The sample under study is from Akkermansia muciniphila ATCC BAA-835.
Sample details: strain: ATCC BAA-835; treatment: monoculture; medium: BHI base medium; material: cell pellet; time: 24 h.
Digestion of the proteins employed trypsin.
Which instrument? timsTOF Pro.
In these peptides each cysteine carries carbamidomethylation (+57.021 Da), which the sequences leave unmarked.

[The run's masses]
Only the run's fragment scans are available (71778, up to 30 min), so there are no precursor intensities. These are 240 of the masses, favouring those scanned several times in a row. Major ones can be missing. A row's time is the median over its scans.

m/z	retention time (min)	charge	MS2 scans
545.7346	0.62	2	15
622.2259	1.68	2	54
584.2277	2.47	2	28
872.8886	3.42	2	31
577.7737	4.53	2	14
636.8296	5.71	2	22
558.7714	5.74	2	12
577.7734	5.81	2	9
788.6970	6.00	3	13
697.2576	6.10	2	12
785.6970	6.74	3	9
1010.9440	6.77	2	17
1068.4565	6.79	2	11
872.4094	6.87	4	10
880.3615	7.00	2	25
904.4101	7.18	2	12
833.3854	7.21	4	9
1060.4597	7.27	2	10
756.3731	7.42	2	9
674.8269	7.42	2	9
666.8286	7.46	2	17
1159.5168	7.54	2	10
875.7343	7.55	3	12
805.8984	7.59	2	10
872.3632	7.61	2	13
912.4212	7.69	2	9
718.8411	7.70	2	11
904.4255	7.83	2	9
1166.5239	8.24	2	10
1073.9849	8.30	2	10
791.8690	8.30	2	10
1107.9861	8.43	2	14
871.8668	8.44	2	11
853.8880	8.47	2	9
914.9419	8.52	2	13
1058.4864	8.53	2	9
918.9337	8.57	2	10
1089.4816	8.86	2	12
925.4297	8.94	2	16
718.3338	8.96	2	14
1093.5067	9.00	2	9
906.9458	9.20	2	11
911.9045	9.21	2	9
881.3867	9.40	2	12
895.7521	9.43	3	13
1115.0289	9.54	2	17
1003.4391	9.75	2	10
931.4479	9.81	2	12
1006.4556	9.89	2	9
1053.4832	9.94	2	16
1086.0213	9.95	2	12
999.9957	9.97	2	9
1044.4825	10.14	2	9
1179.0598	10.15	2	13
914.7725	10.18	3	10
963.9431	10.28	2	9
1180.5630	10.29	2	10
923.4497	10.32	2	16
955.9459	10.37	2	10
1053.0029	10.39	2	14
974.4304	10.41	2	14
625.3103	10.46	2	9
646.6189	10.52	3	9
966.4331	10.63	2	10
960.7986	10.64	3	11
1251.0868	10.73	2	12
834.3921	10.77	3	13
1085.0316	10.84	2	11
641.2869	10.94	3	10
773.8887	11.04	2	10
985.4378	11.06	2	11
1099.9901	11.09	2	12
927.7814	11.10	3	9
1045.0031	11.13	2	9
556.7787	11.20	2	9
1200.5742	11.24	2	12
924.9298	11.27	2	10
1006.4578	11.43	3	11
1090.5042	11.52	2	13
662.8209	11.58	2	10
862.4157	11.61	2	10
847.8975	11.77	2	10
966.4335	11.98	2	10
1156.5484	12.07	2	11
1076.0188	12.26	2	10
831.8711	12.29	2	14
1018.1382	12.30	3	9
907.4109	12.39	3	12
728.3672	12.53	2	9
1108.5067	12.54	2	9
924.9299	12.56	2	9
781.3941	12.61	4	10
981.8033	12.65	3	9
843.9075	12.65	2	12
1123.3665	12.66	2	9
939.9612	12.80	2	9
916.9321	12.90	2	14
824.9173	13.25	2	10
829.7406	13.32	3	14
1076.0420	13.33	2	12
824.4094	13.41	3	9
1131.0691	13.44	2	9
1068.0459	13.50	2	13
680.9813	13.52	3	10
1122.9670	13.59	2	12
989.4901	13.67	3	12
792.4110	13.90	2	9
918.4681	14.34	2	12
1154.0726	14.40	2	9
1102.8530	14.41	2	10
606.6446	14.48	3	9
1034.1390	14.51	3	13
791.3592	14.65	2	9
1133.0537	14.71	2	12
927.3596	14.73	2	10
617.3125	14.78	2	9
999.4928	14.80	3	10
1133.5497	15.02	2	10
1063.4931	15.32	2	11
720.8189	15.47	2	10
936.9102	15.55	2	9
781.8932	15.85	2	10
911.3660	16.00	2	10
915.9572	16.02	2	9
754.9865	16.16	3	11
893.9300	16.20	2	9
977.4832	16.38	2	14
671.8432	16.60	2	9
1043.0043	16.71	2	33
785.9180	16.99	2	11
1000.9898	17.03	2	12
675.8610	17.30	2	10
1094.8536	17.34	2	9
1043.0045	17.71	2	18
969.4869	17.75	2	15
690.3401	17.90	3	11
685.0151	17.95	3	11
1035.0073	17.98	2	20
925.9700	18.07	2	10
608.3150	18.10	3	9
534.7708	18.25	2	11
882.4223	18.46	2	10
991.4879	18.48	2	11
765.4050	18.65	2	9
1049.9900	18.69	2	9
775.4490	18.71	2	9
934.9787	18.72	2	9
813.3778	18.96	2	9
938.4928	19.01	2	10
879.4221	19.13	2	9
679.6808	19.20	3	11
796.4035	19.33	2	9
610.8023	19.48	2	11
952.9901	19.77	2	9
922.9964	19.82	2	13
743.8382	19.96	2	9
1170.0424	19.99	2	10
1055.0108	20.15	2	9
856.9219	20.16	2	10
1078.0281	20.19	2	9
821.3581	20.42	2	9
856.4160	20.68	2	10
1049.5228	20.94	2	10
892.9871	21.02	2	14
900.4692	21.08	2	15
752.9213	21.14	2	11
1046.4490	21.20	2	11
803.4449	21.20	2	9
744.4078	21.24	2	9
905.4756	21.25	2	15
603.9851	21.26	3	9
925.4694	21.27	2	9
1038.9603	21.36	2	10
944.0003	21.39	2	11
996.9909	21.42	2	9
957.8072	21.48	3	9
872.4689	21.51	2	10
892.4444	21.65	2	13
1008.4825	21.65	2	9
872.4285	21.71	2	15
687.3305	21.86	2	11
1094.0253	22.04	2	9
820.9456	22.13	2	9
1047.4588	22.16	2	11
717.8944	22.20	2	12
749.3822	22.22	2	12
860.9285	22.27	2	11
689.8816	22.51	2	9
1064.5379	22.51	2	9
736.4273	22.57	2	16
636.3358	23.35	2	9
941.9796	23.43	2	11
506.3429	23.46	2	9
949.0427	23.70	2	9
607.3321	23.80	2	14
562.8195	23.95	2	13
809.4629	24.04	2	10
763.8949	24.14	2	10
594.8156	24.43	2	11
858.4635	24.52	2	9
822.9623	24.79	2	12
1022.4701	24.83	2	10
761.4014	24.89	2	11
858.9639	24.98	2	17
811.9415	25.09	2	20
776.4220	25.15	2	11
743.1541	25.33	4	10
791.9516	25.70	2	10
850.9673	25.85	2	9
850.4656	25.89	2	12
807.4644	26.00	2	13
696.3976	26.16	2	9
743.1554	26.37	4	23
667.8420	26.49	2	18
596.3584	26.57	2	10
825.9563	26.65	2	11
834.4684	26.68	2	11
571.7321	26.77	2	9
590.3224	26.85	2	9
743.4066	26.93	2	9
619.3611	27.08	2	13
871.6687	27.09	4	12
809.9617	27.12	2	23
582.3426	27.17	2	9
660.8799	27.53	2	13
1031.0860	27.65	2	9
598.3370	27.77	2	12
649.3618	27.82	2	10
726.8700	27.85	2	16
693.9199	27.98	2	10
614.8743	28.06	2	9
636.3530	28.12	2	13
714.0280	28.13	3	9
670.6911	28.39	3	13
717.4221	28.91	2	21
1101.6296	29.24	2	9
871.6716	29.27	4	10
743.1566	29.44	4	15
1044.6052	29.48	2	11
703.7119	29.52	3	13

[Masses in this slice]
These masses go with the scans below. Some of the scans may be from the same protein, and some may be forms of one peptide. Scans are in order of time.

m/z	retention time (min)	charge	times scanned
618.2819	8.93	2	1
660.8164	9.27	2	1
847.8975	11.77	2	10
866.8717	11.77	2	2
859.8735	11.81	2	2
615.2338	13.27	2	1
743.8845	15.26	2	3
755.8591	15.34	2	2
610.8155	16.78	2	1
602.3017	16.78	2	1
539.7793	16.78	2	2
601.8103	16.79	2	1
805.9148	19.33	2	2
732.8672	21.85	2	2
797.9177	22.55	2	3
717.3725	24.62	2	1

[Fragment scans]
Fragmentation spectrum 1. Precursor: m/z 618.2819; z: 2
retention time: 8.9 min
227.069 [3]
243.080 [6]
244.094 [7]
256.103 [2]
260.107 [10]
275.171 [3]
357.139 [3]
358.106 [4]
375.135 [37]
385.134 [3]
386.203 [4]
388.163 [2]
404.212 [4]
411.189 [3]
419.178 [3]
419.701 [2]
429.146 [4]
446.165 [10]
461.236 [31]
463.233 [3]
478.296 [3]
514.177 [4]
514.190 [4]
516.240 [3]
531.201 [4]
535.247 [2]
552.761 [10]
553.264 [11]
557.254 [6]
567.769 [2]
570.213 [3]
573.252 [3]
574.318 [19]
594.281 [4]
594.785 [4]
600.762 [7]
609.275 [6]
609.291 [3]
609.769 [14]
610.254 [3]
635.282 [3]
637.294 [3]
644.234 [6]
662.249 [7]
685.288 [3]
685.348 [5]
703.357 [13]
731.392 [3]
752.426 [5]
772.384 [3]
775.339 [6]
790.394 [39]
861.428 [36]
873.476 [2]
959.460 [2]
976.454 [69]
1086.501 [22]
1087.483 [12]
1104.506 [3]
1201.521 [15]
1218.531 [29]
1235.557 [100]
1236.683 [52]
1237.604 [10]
Top hit: MQDASELGEQK - 99%
Peak assignments: [(243.080, "b2-NH3"), (244.094, "QD internal"), (260.107, "b2"), (275.171, "y2"), (358.106, "b3-NH3"), (375.135, "b3"), (386.203, "y3-H2O"), (404.212, "y3"), (429.146, "b4-NH3"), (446.165, "b4"), (461.236, "y4"), (552.761, "y10²⁺"), (553.264, "y10²⁺ iso1"), (574.318, "y5"), (609.275, "precursor-H2O²⁺"), (609.769, "precursor-NH3²⁺"), (644.234, "b6-H2O"), (662.249, "b6"), (685.348, "y6-H2O"), (703.357, "y6"), (772.384, "y7-H2O"), (775.339, "b7"), (790.394, "y7"), (861.428, "y8"), (976.454, "y9"), (1086.501, "y10-H2O"), (1087.483, "y10-NH3"), (1104.506, "y10"), (1235.557, "precursor")]

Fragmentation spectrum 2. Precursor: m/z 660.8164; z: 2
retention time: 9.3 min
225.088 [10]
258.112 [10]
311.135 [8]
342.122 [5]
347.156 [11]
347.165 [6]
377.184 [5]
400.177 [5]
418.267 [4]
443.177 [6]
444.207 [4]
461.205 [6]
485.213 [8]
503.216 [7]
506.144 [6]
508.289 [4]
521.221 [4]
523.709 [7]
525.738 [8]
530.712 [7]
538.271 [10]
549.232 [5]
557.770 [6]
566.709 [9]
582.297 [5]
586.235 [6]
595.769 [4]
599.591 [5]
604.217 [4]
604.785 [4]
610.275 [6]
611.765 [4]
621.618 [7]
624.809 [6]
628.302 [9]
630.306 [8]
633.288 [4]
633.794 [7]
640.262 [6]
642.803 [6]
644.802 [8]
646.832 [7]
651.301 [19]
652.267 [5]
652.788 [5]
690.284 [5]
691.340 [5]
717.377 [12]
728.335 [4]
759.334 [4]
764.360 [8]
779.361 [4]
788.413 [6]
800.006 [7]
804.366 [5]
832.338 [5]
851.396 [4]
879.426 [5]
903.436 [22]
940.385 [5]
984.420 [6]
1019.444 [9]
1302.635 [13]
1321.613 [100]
Top hit: SASTADASIADPSK - 90%
Peak assignments: [(347.156, "b4"), (400.177, "b5-H2O"), (538.271, "y11²⁺"), (586.235, "b7-H2O"), (717.377, "y7"), (788.413, "y8"), (804.366, "b9"), (903.436, "y9")]

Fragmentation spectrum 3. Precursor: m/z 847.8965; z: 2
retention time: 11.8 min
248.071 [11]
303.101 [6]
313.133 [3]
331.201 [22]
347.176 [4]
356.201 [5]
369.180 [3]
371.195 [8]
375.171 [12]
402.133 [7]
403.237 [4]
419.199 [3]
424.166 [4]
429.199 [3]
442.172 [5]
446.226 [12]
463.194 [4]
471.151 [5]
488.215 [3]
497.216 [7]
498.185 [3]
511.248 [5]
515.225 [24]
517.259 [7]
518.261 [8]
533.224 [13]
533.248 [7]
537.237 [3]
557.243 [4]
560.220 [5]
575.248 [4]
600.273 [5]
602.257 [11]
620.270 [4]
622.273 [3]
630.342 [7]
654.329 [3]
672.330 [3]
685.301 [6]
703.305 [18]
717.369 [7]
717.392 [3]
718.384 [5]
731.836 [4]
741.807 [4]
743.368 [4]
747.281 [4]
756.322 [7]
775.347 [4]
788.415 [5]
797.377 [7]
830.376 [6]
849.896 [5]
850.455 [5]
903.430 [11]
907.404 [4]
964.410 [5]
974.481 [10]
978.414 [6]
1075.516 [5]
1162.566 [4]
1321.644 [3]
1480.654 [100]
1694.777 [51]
Against scan 2, the neutral mass is about 374.16 Da heavier. The peaks in common include scan 2's y7, y8 and y9.
Top hit: TICSASTADASIADPSK - 99%
Peak assignments: [(248.071, "CS internal"), (331.201, "y3"), (347.176, "a3"), (375.171, "b3"), (429.199, "y4-NH3"), (446.226, "y4"), (515.225, "b5-H2O"), (517.259, "y5"), (533.248, "b5"), (602.257, "b6-H2O"), (620.270, "b6"), (630.342, "y6"), (703.305, "b7-H2O"), (717.369, "y7"), (731.836, "y15-H2O²⁺"), (788.415, "y8"), (797.377, "y16²⁺"), (903.430, "y9"), (974.481, "y10"), (978.414, "b10"), (1075.516, "y11"), (1162.566, "y12"), (1480.654, "y15")]

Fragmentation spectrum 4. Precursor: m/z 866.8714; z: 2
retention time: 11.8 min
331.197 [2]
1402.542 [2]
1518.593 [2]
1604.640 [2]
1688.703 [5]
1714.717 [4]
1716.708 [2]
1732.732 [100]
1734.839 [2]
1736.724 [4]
Top hit: TICSASTADASIADPSK + a calcium ion in place of two protons (+37.947 Da) (site open) - 40%
Peak assignments: [(331.197, "y3"), (1402.542, "b14"), (1518.593, "y15"), (1732.732, "precursor")]

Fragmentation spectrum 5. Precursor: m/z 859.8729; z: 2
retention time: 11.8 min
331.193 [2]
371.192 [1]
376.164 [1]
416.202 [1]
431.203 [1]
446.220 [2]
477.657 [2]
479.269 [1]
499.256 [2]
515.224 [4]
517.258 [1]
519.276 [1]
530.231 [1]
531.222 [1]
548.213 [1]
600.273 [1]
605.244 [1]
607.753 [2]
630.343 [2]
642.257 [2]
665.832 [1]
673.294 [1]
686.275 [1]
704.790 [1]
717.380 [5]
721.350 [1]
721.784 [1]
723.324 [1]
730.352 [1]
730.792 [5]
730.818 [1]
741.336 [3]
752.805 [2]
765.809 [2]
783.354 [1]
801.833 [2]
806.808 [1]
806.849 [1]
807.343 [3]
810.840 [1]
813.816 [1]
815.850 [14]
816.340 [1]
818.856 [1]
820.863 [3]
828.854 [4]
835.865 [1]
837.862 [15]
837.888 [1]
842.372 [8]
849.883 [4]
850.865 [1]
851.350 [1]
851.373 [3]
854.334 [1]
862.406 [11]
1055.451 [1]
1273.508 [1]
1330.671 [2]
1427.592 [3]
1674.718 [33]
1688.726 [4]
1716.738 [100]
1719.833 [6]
Top hit: TICSASTADASIADPSK plus an aluminium ion in place of three protons (+23.958 Da), site not determined - 40%
Peak assignments: [(331.193, "y3"), (446.220, "y4"), (499.256, "y5-H2O"), (515.224, "b5-H2O"), (517.258, "y5"), (630.343, "y6"), (717.380, "y7"), (752.805, "y15²⁺"), (850.865, "precursor-H2O²⁺"), (851.373, "precursor-NH3²⁺"), (1273.508, "b13")]

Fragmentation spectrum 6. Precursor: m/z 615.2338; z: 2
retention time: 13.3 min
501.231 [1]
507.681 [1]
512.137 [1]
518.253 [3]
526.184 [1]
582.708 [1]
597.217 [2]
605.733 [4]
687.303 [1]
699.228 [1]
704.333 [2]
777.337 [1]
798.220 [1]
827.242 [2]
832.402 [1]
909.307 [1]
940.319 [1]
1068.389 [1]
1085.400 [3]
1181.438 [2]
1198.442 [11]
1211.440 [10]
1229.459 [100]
Top hit: unassigned

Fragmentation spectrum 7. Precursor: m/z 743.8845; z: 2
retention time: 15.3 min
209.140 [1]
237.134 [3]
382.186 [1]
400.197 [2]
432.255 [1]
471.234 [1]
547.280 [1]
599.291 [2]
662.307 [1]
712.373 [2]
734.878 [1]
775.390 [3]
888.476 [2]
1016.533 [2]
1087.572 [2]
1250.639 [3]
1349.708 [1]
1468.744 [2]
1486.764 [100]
Top hit: HVYAQIIDDTVGR - 99%
Peak assignments: [(209.140, "a2"), (237.134, "b2"), (382.186, "b3-H2O"), (400.197, "b3"), (432.255, "y4"), (471.234, "b4"), (547.280, "y5"), (599.291, "b5"), (662.307, "y6"), (712.373, "b6"), (734.878, "precursor-H2O²⁺"), (775.390, "y7"), (888.476, "y8"), (1016.533, "y9"), (1087.572, "y10"), (1250.639, "y11"), (1349.708, "y12"), (1486.764, "precursor")]

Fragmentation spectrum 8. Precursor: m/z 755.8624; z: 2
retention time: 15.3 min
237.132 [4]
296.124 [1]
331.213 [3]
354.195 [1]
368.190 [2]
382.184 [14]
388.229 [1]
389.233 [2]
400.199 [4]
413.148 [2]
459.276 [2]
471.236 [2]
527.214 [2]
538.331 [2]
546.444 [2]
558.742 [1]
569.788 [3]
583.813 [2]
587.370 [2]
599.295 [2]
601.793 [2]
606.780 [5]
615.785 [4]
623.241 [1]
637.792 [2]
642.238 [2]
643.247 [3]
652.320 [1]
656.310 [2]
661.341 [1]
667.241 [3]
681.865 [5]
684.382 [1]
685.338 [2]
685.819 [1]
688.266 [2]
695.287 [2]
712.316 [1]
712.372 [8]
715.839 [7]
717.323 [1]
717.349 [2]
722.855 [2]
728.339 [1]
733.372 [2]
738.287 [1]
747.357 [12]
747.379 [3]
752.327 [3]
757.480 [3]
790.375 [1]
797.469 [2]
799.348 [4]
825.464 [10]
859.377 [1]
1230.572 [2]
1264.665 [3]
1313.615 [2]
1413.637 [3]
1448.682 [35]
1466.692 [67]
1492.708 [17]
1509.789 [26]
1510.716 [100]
Against scan 7, this peptide measures about 23.96 Da heavier. Shared peaks include that scan's b2, b3, b4, b5 and b6. Moved by the same mass: that scan's y7 to 799.348.
Top hit: HVYAQIIDDTVGR with an aluminium ion in place of three protons (+23.958 Da) (unlocalised) - 90%
Peak assignments: [(237.132, "b2"), (331.213, "y3"), (382.184, "b3-H2O"), (400.199, "b3"), (471.236, "b4"), (599.295, "b5"), (637.792, "y11²⁺"), (684.382, "a6"), (712.372, "b6"), (747.357, "precursor-NH3²⁺"), (797.469, "a7"), (799.348, "y7"), (825.464, "b7"), (1510.716, "precursor")]

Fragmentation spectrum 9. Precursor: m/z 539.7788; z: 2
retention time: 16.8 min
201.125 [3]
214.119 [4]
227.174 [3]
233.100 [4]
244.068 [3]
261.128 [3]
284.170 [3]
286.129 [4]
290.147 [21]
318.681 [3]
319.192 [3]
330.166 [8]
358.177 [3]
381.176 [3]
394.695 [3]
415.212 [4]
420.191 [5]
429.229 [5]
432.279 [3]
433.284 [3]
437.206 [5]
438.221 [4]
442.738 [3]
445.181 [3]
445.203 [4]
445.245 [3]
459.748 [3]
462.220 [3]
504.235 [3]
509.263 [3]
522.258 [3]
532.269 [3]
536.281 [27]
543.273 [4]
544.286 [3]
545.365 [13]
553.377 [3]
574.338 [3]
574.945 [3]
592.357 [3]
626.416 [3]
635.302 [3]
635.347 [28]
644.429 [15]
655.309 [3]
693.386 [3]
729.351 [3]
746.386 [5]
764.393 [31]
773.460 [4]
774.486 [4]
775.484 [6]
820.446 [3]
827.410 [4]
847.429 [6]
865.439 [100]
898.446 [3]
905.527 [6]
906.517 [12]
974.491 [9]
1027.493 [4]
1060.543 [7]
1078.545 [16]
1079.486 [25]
Top hit: NVTEVVFDR - 99%
Peak assignments: [(214.119, "b2"), (290.147, "y2"), (330.166, "VTE internal"), (420.191, "y3-NH3"), (437.206, "y3"), (536.281, "y4"), (543.273, "b5"), (635.347, "y5"), (746.386, "y6-H2O"), (764.393, "y6"), (847.429, "y7-H2O"), (865.439, "y7"), (1078.545, "precursor")]

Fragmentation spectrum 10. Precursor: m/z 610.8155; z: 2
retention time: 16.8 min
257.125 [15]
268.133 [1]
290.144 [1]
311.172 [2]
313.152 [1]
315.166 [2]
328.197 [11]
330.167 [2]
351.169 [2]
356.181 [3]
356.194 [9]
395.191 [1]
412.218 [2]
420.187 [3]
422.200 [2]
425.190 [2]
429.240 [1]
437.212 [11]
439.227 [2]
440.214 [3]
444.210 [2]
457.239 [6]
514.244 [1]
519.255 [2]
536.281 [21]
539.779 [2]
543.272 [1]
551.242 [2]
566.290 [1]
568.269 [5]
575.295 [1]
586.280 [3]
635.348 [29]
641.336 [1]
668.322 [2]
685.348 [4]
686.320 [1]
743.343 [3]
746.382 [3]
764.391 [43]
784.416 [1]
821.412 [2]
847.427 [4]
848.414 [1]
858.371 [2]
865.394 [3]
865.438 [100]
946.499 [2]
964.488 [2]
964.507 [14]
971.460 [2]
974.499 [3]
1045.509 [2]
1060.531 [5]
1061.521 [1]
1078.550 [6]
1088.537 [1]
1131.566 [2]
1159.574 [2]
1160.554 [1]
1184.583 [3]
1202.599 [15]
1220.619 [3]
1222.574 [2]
Compared with scan 9, this peptide measures about 142.07 Da heavier. Recurring here: scan 9's y2, y3, y4, y5, y6 and y7. Moved by the same mass: scan 9's b2 to 356.194 (b4 here), b5 to 685.348 (b7 here).
Top hit: AANVTEVVFDR - 99%
Peak assignments: [(257.125, "b3"), (290.144, "y2"), (315.166, "NVT internal"), (328.197, "a4"), (330.167, "VTE internal"), (356.194, "b4"), (420.187, "y3-NH3"), (437.212, "y3"), (439.227, "b5-H2O"), (440.214, "b5-NH3"), (444.210, "NVTE internal"), (457.239, "b5"), (519.255, "y4-NH3"), (536.281, "y4"), (539.779, "y9²⁺"), (566.290, "y10-H2O²⁺"), (568.269, "b6-H2O"), (575.295, "y10²⁺"), (586.280, "b6"), (635.348, "y5"), (668.322, "b7-NH3"), (685.348, "b7"), (746.382, "y6-H2O"), (764.391, "y6"), (784.416, "b8"), (847.427, "y7-H2O"), (848.414, "y7-NH3"), (865.438, "y7"), (946.499, "y8-H2O"), (964.507, "y8"), (1060.531, "y9-H2O"), (1061.521, "y9-NH3"), (1078.550, "y9"), (1131.566, "y10-H2O"), (1220.619, "precursor")]
Probable co-eluting peptide: FTLDGYGAYGR, charge 2, m/z 610.29; its peaks: y6 686.320, y7 743.343, y8 858.371, y9 971.460

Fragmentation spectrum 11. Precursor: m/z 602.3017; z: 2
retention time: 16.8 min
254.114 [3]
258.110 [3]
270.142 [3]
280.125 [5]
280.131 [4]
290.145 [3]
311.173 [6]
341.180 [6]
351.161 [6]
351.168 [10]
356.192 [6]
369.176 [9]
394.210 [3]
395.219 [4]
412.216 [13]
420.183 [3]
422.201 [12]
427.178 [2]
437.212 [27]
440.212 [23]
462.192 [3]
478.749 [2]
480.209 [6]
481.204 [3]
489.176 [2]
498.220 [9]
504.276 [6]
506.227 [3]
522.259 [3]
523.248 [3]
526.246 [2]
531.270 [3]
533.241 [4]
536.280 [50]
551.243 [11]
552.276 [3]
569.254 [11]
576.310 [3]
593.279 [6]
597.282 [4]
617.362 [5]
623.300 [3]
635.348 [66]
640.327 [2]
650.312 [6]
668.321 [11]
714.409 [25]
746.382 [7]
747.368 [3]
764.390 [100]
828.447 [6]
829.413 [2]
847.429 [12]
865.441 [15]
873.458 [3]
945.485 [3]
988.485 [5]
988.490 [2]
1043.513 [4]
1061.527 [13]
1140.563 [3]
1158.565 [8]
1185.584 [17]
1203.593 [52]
Compared with scan 10, the neutral mass is about 17.03 Da lighter. Shared peaks include scan 10's y2, y3, y4, y5, y6 and y7. Shifted by that mass, divided by the ion's charge: scan 10's b5 to 440.212, b6 to 569.254, b7 to 668.321, y9 to 1061.527, y9²⁺ to 531.270.
Top hit: AAN[-17.0265]VTEVVFDR - 75%
Peak assignments: [(290.145, "y2"), (369.176, "AN[-17.0265]VT internal"), (412.216, "a5"), (420.183, "y3-NH3"), (422.201, "b5-H2O"), (427.178, "N[-17.0265]VTE internal"), (437.212, "y3"), (440.212, "b5"), (522.259, "y9-H2O²⁺"), (531.270, "y9²⁺"), (536.280, "y4"), (551.243, "b6-H2O"), (569.254, "b6"), (635.348, "y5"), (640.327, "a7"), (650.312, "b7-H2O"), (668.321, "b7"), (746.382, "y6-H2O"), (747.368, "y6-NH3"), (764.390, "y6"), (847.429, "y7-H2O"), (865.441, "y7"), (1043.513, "y9-H2O"), (1061.527, "y9"), (1203.593, "precursor")]

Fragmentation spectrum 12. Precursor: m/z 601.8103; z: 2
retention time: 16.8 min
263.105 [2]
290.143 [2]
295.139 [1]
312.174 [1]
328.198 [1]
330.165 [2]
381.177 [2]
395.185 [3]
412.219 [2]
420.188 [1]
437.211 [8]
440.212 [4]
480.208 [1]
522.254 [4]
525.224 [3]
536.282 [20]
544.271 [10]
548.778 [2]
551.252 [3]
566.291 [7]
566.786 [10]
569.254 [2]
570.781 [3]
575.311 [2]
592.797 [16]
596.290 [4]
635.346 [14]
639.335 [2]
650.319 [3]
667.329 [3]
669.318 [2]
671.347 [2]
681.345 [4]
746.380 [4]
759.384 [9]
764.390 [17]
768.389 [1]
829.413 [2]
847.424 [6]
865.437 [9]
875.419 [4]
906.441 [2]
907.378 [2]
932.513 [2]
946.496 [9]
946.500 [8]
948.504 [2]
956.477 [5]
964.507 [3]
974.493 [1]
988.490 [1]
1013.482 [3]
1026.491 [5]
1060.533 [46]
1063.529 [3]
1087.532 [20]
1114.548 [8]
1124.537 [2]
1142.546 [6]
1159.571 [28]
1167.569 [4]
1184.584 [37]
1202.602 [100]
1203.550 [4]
Top hit: not identified

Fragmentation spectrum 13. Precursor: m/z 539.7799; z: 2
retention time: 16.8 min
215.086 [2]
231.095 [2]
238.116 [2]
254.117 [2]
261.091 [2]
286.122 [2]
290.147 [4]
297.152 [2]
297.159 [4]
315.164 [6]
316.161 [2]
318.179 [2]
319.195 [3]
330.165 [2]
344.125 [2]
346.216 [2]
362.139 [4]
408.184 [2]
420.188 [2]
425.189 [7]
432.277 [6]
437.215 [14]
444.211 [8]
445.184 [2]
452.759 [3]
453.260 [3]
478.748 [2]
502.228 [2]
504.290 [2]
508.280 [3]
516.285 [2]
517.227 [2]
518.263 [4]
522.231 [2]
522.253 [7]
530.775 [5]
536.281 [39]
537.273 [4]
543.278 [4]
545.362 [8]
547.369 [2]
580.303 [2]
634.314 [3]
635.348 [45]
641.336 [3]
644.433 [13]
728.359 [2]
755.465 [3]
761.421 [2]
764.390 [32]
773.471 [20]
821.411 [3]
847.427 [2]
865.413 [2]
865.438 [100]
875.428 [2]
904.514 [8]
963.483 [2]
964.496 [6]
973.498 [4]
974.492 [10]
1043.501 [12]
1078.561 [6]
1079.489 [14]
The same precursor as scan 9 and at about the same time. Recurring here: that scan's b5, y2, y3, y4, y5, y6 and y7.
Top hit: NVTEVVFDR - 99%
Peak assignments: [(231.095, "TE internal"), (290.147, "y2"), (297.159, "b3-H2O"), (315.164, "b3"), (318.179, "y5²⁺"), (330.165, "VTE internal"), (420.188, "y3-NH3"), (437.215, "y3"), (444.211, "b4"), (518.263, "y4-H2O"), (530.775, "precursor-H2O²⁺"), (536.281, "y4"), (543.278, "b5"), (635.348, "y5"), (764.390, "y6"), (847.427, "y7-H2O"), (865.438, "y7"), (964.496, "y8")]

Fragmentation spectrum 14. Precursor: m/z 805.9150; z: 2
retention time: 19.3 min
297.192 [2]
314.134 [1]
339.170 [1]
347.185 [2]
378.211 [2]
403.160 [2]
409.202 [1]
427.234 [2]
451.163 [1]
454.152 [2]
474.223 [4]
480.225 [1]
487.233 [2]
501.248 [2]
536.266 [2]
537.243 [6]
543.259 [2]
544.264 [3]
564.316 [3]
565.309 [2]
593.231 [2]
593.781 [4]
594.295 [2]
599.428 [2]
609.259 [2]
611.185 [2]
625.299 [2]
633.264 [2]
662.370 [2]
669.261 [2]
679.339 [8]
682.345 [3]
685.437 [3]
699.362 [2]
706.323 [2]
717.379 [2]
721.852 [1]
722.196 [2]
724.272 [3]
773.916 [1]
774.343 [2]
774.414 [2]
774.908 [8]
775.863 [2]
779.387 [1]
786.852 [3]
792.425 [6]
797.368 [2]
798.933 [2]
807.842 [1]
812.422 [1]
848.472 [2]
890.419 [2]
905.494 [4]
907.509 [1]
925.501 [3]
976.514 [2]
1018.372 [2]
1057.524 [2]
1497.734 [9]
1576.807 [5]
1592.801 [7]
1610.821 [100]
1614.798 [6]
Top hit: LPNM[+15.9949]AYIIN[+0.9840]GVNFK - 75%
Peak assignments: [(297.192, "a3"), (543.259, "b5"), (564.316, "y5"), (679.339, "y6"), (706.323, "b6"), (773.916, "precursor-CH4SO²⁺"), (774.414, "precursor-CH4SO²⁺ iso1"), (792.425, "y7"), (1497.734, "y13"), (1610.821, "precursor")]

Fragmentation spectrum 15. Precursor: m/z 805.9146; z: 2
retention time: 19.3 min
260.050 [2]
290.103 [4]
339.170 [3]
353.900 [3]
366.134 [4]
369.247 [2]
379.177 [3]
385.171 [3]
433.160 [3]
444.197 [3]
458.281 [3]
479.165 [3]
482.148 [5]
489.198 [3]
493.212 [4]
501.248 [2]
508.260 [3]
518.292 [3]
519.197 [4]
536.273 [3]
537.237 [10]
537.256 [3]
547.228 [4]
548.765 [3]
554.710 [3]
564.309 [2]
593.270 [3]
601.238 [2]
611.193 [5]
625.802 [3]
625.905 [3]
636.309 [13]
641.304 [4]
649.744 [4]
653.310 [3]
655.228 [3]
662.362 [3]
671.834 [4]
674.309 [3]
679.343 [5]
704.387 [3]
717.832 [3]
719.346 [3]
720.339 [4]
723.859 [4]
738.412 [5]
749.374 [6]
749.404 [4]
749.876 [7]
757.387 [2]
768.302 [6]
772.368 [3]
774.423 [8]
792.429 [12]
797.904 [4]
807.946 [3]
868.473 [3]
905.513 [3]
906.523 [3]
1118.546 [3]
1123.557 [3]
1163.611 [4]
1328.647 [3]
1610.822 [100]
Top hit: LPNM[+15.9949]AYIIN[+0.9840]GVNFK - 50%
Peak assignments: [(564.309, "y5"), (679.343, "y6"), (749.374, "y13²⁺"), (749.876, "y13²⁺ iso1"), (792.429, "y7"), (905.513, "y8"), (906.523, "y8 iso1"), (1610.822, "precursor")]

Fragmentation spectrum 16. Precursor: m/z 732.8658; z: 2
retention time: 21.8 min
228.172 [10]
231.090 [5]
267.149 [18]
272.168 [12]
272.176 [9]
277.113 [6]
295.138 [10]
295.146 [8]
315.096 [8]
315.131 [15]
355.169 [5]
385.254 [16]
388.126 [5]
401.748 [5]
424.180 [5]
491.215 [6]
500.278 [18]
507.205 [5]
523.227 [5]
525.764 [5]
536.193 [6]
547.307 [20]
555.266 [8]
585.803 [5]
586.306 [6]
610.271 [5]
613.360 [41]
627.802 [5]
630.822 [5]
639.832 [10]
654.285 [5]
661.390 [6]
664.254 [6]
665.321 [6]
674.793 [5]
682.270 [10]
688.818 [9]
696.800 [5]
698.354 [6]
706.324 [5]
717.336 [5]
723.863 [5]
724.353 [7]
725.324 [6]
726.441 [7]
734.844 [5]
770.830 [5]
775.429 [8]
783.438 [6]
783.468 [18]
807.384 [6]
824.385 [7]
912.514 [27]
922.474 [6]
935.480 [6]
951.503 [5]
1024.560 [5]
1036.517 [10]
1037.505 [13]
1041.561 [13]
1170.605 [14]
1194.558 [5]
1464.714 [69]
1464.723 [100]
Top hit: FFEEEGILDIPR - 90%
Peak assignments: [(267.149, "a2"), (272.168, "y2"), (295.146, "b2"), (385.254, "y3"), (424.180, "b3"), (500.278, "y4"), (585.803, "y10²⁺"), (586.306, "y10²⁺ iso1"), (613.360, "y5"), (664.254, "b5-H2O"), (682.270, "b5"), (723.863, "precursor-H2O²⁺"), (724.353, "precursor-NH3²⁺"), (726.441, "y6"), (783.468, "y7"), (912.514, "y8"), (1041.561, "y9"), (1170.605, "y10"), (1464.723, "precursor")]

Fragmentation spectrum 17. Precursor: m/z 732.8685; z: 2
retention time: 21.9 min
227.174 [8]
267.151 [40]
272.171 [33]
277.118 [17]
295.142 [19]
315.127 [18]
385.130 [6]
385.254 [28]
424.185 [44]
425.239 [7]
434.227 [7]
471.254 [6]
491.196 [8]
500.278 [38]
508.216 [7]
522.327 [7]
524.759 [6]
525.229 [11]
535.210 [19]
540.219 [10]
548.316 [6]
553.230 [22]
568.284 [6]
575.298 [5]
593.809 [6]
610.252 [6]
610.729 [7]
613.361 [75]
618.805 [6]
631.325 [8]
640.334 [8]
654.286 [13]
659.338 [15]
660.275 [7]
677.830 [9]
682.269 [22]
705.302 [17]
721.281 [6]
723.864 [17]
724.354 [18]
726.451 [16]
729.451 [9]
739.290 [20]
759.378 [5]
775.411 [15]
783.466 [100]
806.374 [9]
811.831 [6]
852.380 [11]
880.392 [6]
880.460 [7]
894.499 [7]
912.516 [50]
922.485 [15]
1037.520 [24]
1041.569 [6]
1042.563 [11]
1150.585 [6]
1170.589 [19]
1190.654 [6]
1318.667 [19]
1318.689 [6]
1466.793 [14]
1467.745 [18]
Same precursor as scan 16 and at about the same time. Shared peaks include that scan's y3, y4, y5, y6, y7, y8, y9 and y10.
Top hit: FFEEEGILDIPR - 99%
Peak assignments: [(227.174, "IL internal"), (267.151, "a2"), (272.171, "y2"), (277.118, "FE internal"), (295.142, "b2"), (385.254, "y3"), (424.185, "b3"), (500.278, "y4"), (525.229, "a4"), (535.210, "b4-H2O"), (553.230, "b4"), (613.361, "y5"), (659.338, "y11²⁺"), (682.269, "b5"), (721.281, "b6-H2O"), (723.864, "precursor-H2O²⁺"), (724.354, "precursor-NH3²⁺"), (726.451, "y6"), (739.290, "b6"), (783.466, "y7"), (852.380, "b7"), (894.499, "y8-H2O"), (912.516, "y8"), (1041.569, "y9"), (1170.589, "y10")]

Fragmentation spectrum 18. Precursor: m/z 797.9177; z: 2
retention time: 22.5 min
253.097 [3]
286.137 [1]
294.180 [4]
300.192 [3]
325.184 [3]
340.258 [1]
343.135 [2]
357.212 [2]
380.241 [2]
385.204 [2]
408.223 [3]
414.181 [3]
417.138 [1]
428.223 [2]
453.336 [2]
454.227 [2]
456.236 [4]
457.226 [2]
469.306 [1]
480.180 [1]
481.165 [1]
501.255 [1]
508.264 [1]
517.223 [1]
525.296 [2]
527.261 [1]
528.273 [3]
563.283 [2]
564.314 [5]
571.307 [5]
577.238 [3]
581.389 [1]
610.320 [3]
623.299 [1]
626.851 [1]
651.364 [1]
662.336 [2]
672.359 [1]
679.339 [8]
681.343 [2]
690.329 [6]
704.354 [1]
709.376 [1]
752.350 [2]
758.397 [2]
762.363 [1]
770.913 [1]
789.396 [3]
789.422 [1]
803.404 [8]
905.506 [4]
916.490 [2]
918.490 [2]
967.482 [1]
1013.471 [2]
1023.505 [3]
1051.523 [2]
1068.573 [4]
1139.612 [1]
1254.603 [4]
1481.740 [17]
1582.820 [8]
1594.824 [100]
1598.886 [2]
Top hit: LPNMAYIIN[+0.9840]GVNFK - 99%
Peak assignments: [(286.137, "IN[+0.9840]G internal"), (294.180, "y2"), (325.184, "b3"), (385.204, "IN[+0.9840]GV internal"), (408.223, "y3"), (414.181, "PNMA internal"), (456.236, "b4"), (527.261, "b5"), (564.314, "y5"), (577.238, "PNMAY internal"), (662.336, "a6"), (679.339, "y6"), (690.329, "b6"), (789.396, "precursor-NH3²⁺"), (803.404, "b7"), (905.506, "y8"), (916.490, "b8"), (1068.573, "y9"), (1139.612, "y10"), (1481.740, "y13"), (1594.824, "precursor")]

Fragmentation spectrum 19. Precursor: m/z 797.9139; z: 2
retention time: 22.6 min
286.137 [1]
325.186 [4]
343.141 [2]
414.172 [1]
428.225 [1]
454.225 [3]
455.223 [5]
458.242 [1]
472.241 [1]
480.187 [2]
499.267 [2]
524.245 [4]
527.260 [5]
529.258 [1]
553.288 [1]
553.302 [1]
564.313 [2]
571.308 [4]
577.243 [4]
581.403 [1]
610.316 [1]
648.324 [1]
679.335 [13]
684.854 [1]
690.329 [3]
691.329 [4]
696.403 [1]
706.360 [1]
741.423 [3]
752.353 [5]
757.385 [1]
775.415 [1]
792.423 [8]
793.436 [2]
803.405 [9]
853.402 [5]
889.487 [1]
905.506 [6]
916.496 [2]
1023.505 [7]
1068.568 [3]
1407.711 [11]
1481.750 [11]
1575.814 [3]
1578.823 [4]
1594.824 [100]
The same precursor as scan 18 and at about the same time. Shared peaks include that scan's b6, b7, b8, y5, y6, y8, y9 and y13.
Top hit: LPNMAYIIN[+0.9840]GVNFK - 98%
Peak assignments: [(286.137, "IN[+0.9840]G internal"), (325.186, "b3"), (343.141, "PNM internal"), (480.187, "NMAY internal"), (499.267, "a5"), (527.260, "b5"), (564.313, "y5"), (577.243, "PNMAY internal"), (679.335, "y6"), (690.329, "b6"), (775.415, "a7"), (792.423, "y7"), (803.405, "b7"), (905.506, "y8"), (916.496, "b8"), (1068.568, "y9"), (1481.750, "y13"), (1594.824, "precursor")]

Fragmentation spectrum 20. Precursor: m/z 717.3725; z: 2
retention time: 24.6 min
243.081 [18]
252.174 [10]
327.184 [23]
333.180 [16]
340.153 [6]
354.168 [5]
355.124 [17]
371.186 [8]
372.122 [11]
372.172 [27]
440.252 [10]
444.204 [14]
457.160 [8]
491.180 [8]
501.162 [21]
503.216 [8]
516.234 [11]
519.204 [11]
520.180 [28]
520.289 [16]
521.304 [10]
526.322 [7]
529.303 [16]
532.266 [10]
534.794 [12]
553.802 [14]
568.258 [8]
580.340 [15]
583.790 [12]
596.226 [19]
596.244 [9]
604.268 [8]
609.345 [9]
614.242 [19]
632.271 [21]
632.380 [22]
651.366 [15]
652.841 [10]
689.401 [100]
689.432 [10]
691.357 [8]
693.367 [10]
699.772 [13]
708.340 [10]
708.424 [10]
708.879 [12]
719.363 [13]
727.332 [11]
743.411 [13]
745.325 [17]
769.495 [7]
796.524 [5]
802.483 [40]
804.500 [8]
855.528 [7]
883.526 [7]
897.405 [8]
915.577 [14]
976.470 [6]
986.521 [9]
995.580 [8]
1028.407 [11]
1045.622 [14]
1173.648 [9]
Top hit: EMEELLGLVCLK - 99%
Peak assignments: [(243.081, "b2-H2O"), (372.122, "b3-H2O"), (501.162, "b4-H2O"), (503.216, "MEEL internal"), (604.268, "a5"), (614.242, "b5-H2O"), (632.271, "b5"), (632.380, "y5"), (652.841, "y11²⁺"), (689.401, "y6"), (727.332, "b6-H2O"), (802.483, "y7"), (915.577, "y8"), (1173.648, "y10")]

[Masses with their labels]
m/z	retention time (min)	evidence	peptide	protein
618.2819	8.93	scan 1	MQDASELGEQK	HTH merR-type domain-containing protein (A0AAX0WJ82)
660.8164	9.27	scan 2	SASTADASIADPSK	rplR
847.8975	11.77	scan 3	TICSASTADASIADPSK	rplR
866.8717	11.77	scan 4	TICSASTADASIADPSK + a calcium ion in place of two protons (+37.947 Da) (site open) (only a guess)	rplR, if the peptide is right
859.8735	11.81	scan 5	TICSASTADASIADPSK plus an aluminium ion in place of three protons (+23.958 Da), site not determined (only a guess)	rplR, if the peptide is right
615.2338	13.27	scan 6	not assigned	-
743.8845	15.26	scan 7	HVYAQIIDDTVGR	rplR
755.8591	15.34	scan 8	HVYAQIIDDTVGR, carrying an aluminium ion in place of three protons (+23.958 Da) at an undetermined site	rplR
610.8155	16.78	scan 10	AANVTEVVFDR	rplR
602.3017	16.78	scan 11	AAN[-17.0265]VTEVVFDR (uncertain)	rplR, if the peptide is right
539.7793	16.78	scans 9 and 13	NVTEVVFDR	rplR
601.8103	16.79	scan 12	not assigned	-
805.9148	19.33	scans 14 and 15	LPNM[+15.9949]AYIIN[+0.9840]GVNFK (uncertain)	non-specific protein-tyrosine kinase (B2UPB6), if the peptide is right
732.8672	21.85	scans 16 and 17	FFEEEGILDIPR	HTH merR-type domain-containing protein (A0AAX0WJ82)
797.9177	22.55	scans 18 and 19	LPNMAYIIN[+0.9840]GVNFK	non-specific protein-tyrosine kinase (B2UPB6)
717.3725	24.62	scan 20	EMEELLGLVCLK	HTH merR-type domain-containing protein (A0AAX0WJ82)

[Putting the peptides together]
- Scans 1, 16, 17 and 20: 3 peptides of HTH merR-type domain-containing protein (CXT95_10955, A0AAX0WJ82). These scans cover residues 1-11, 33-44 and 56-67 of its 154 residues.
- Scans 2, 3, 7, 8, 9, 10 and 13: 5 peptides of Large ribosomal subunit protein uL18 (rplR, B2UQM6). These scans cover residues 38-67 and 87-97 of its 120 residues. Scans 4, 5 and 11 may belong here too.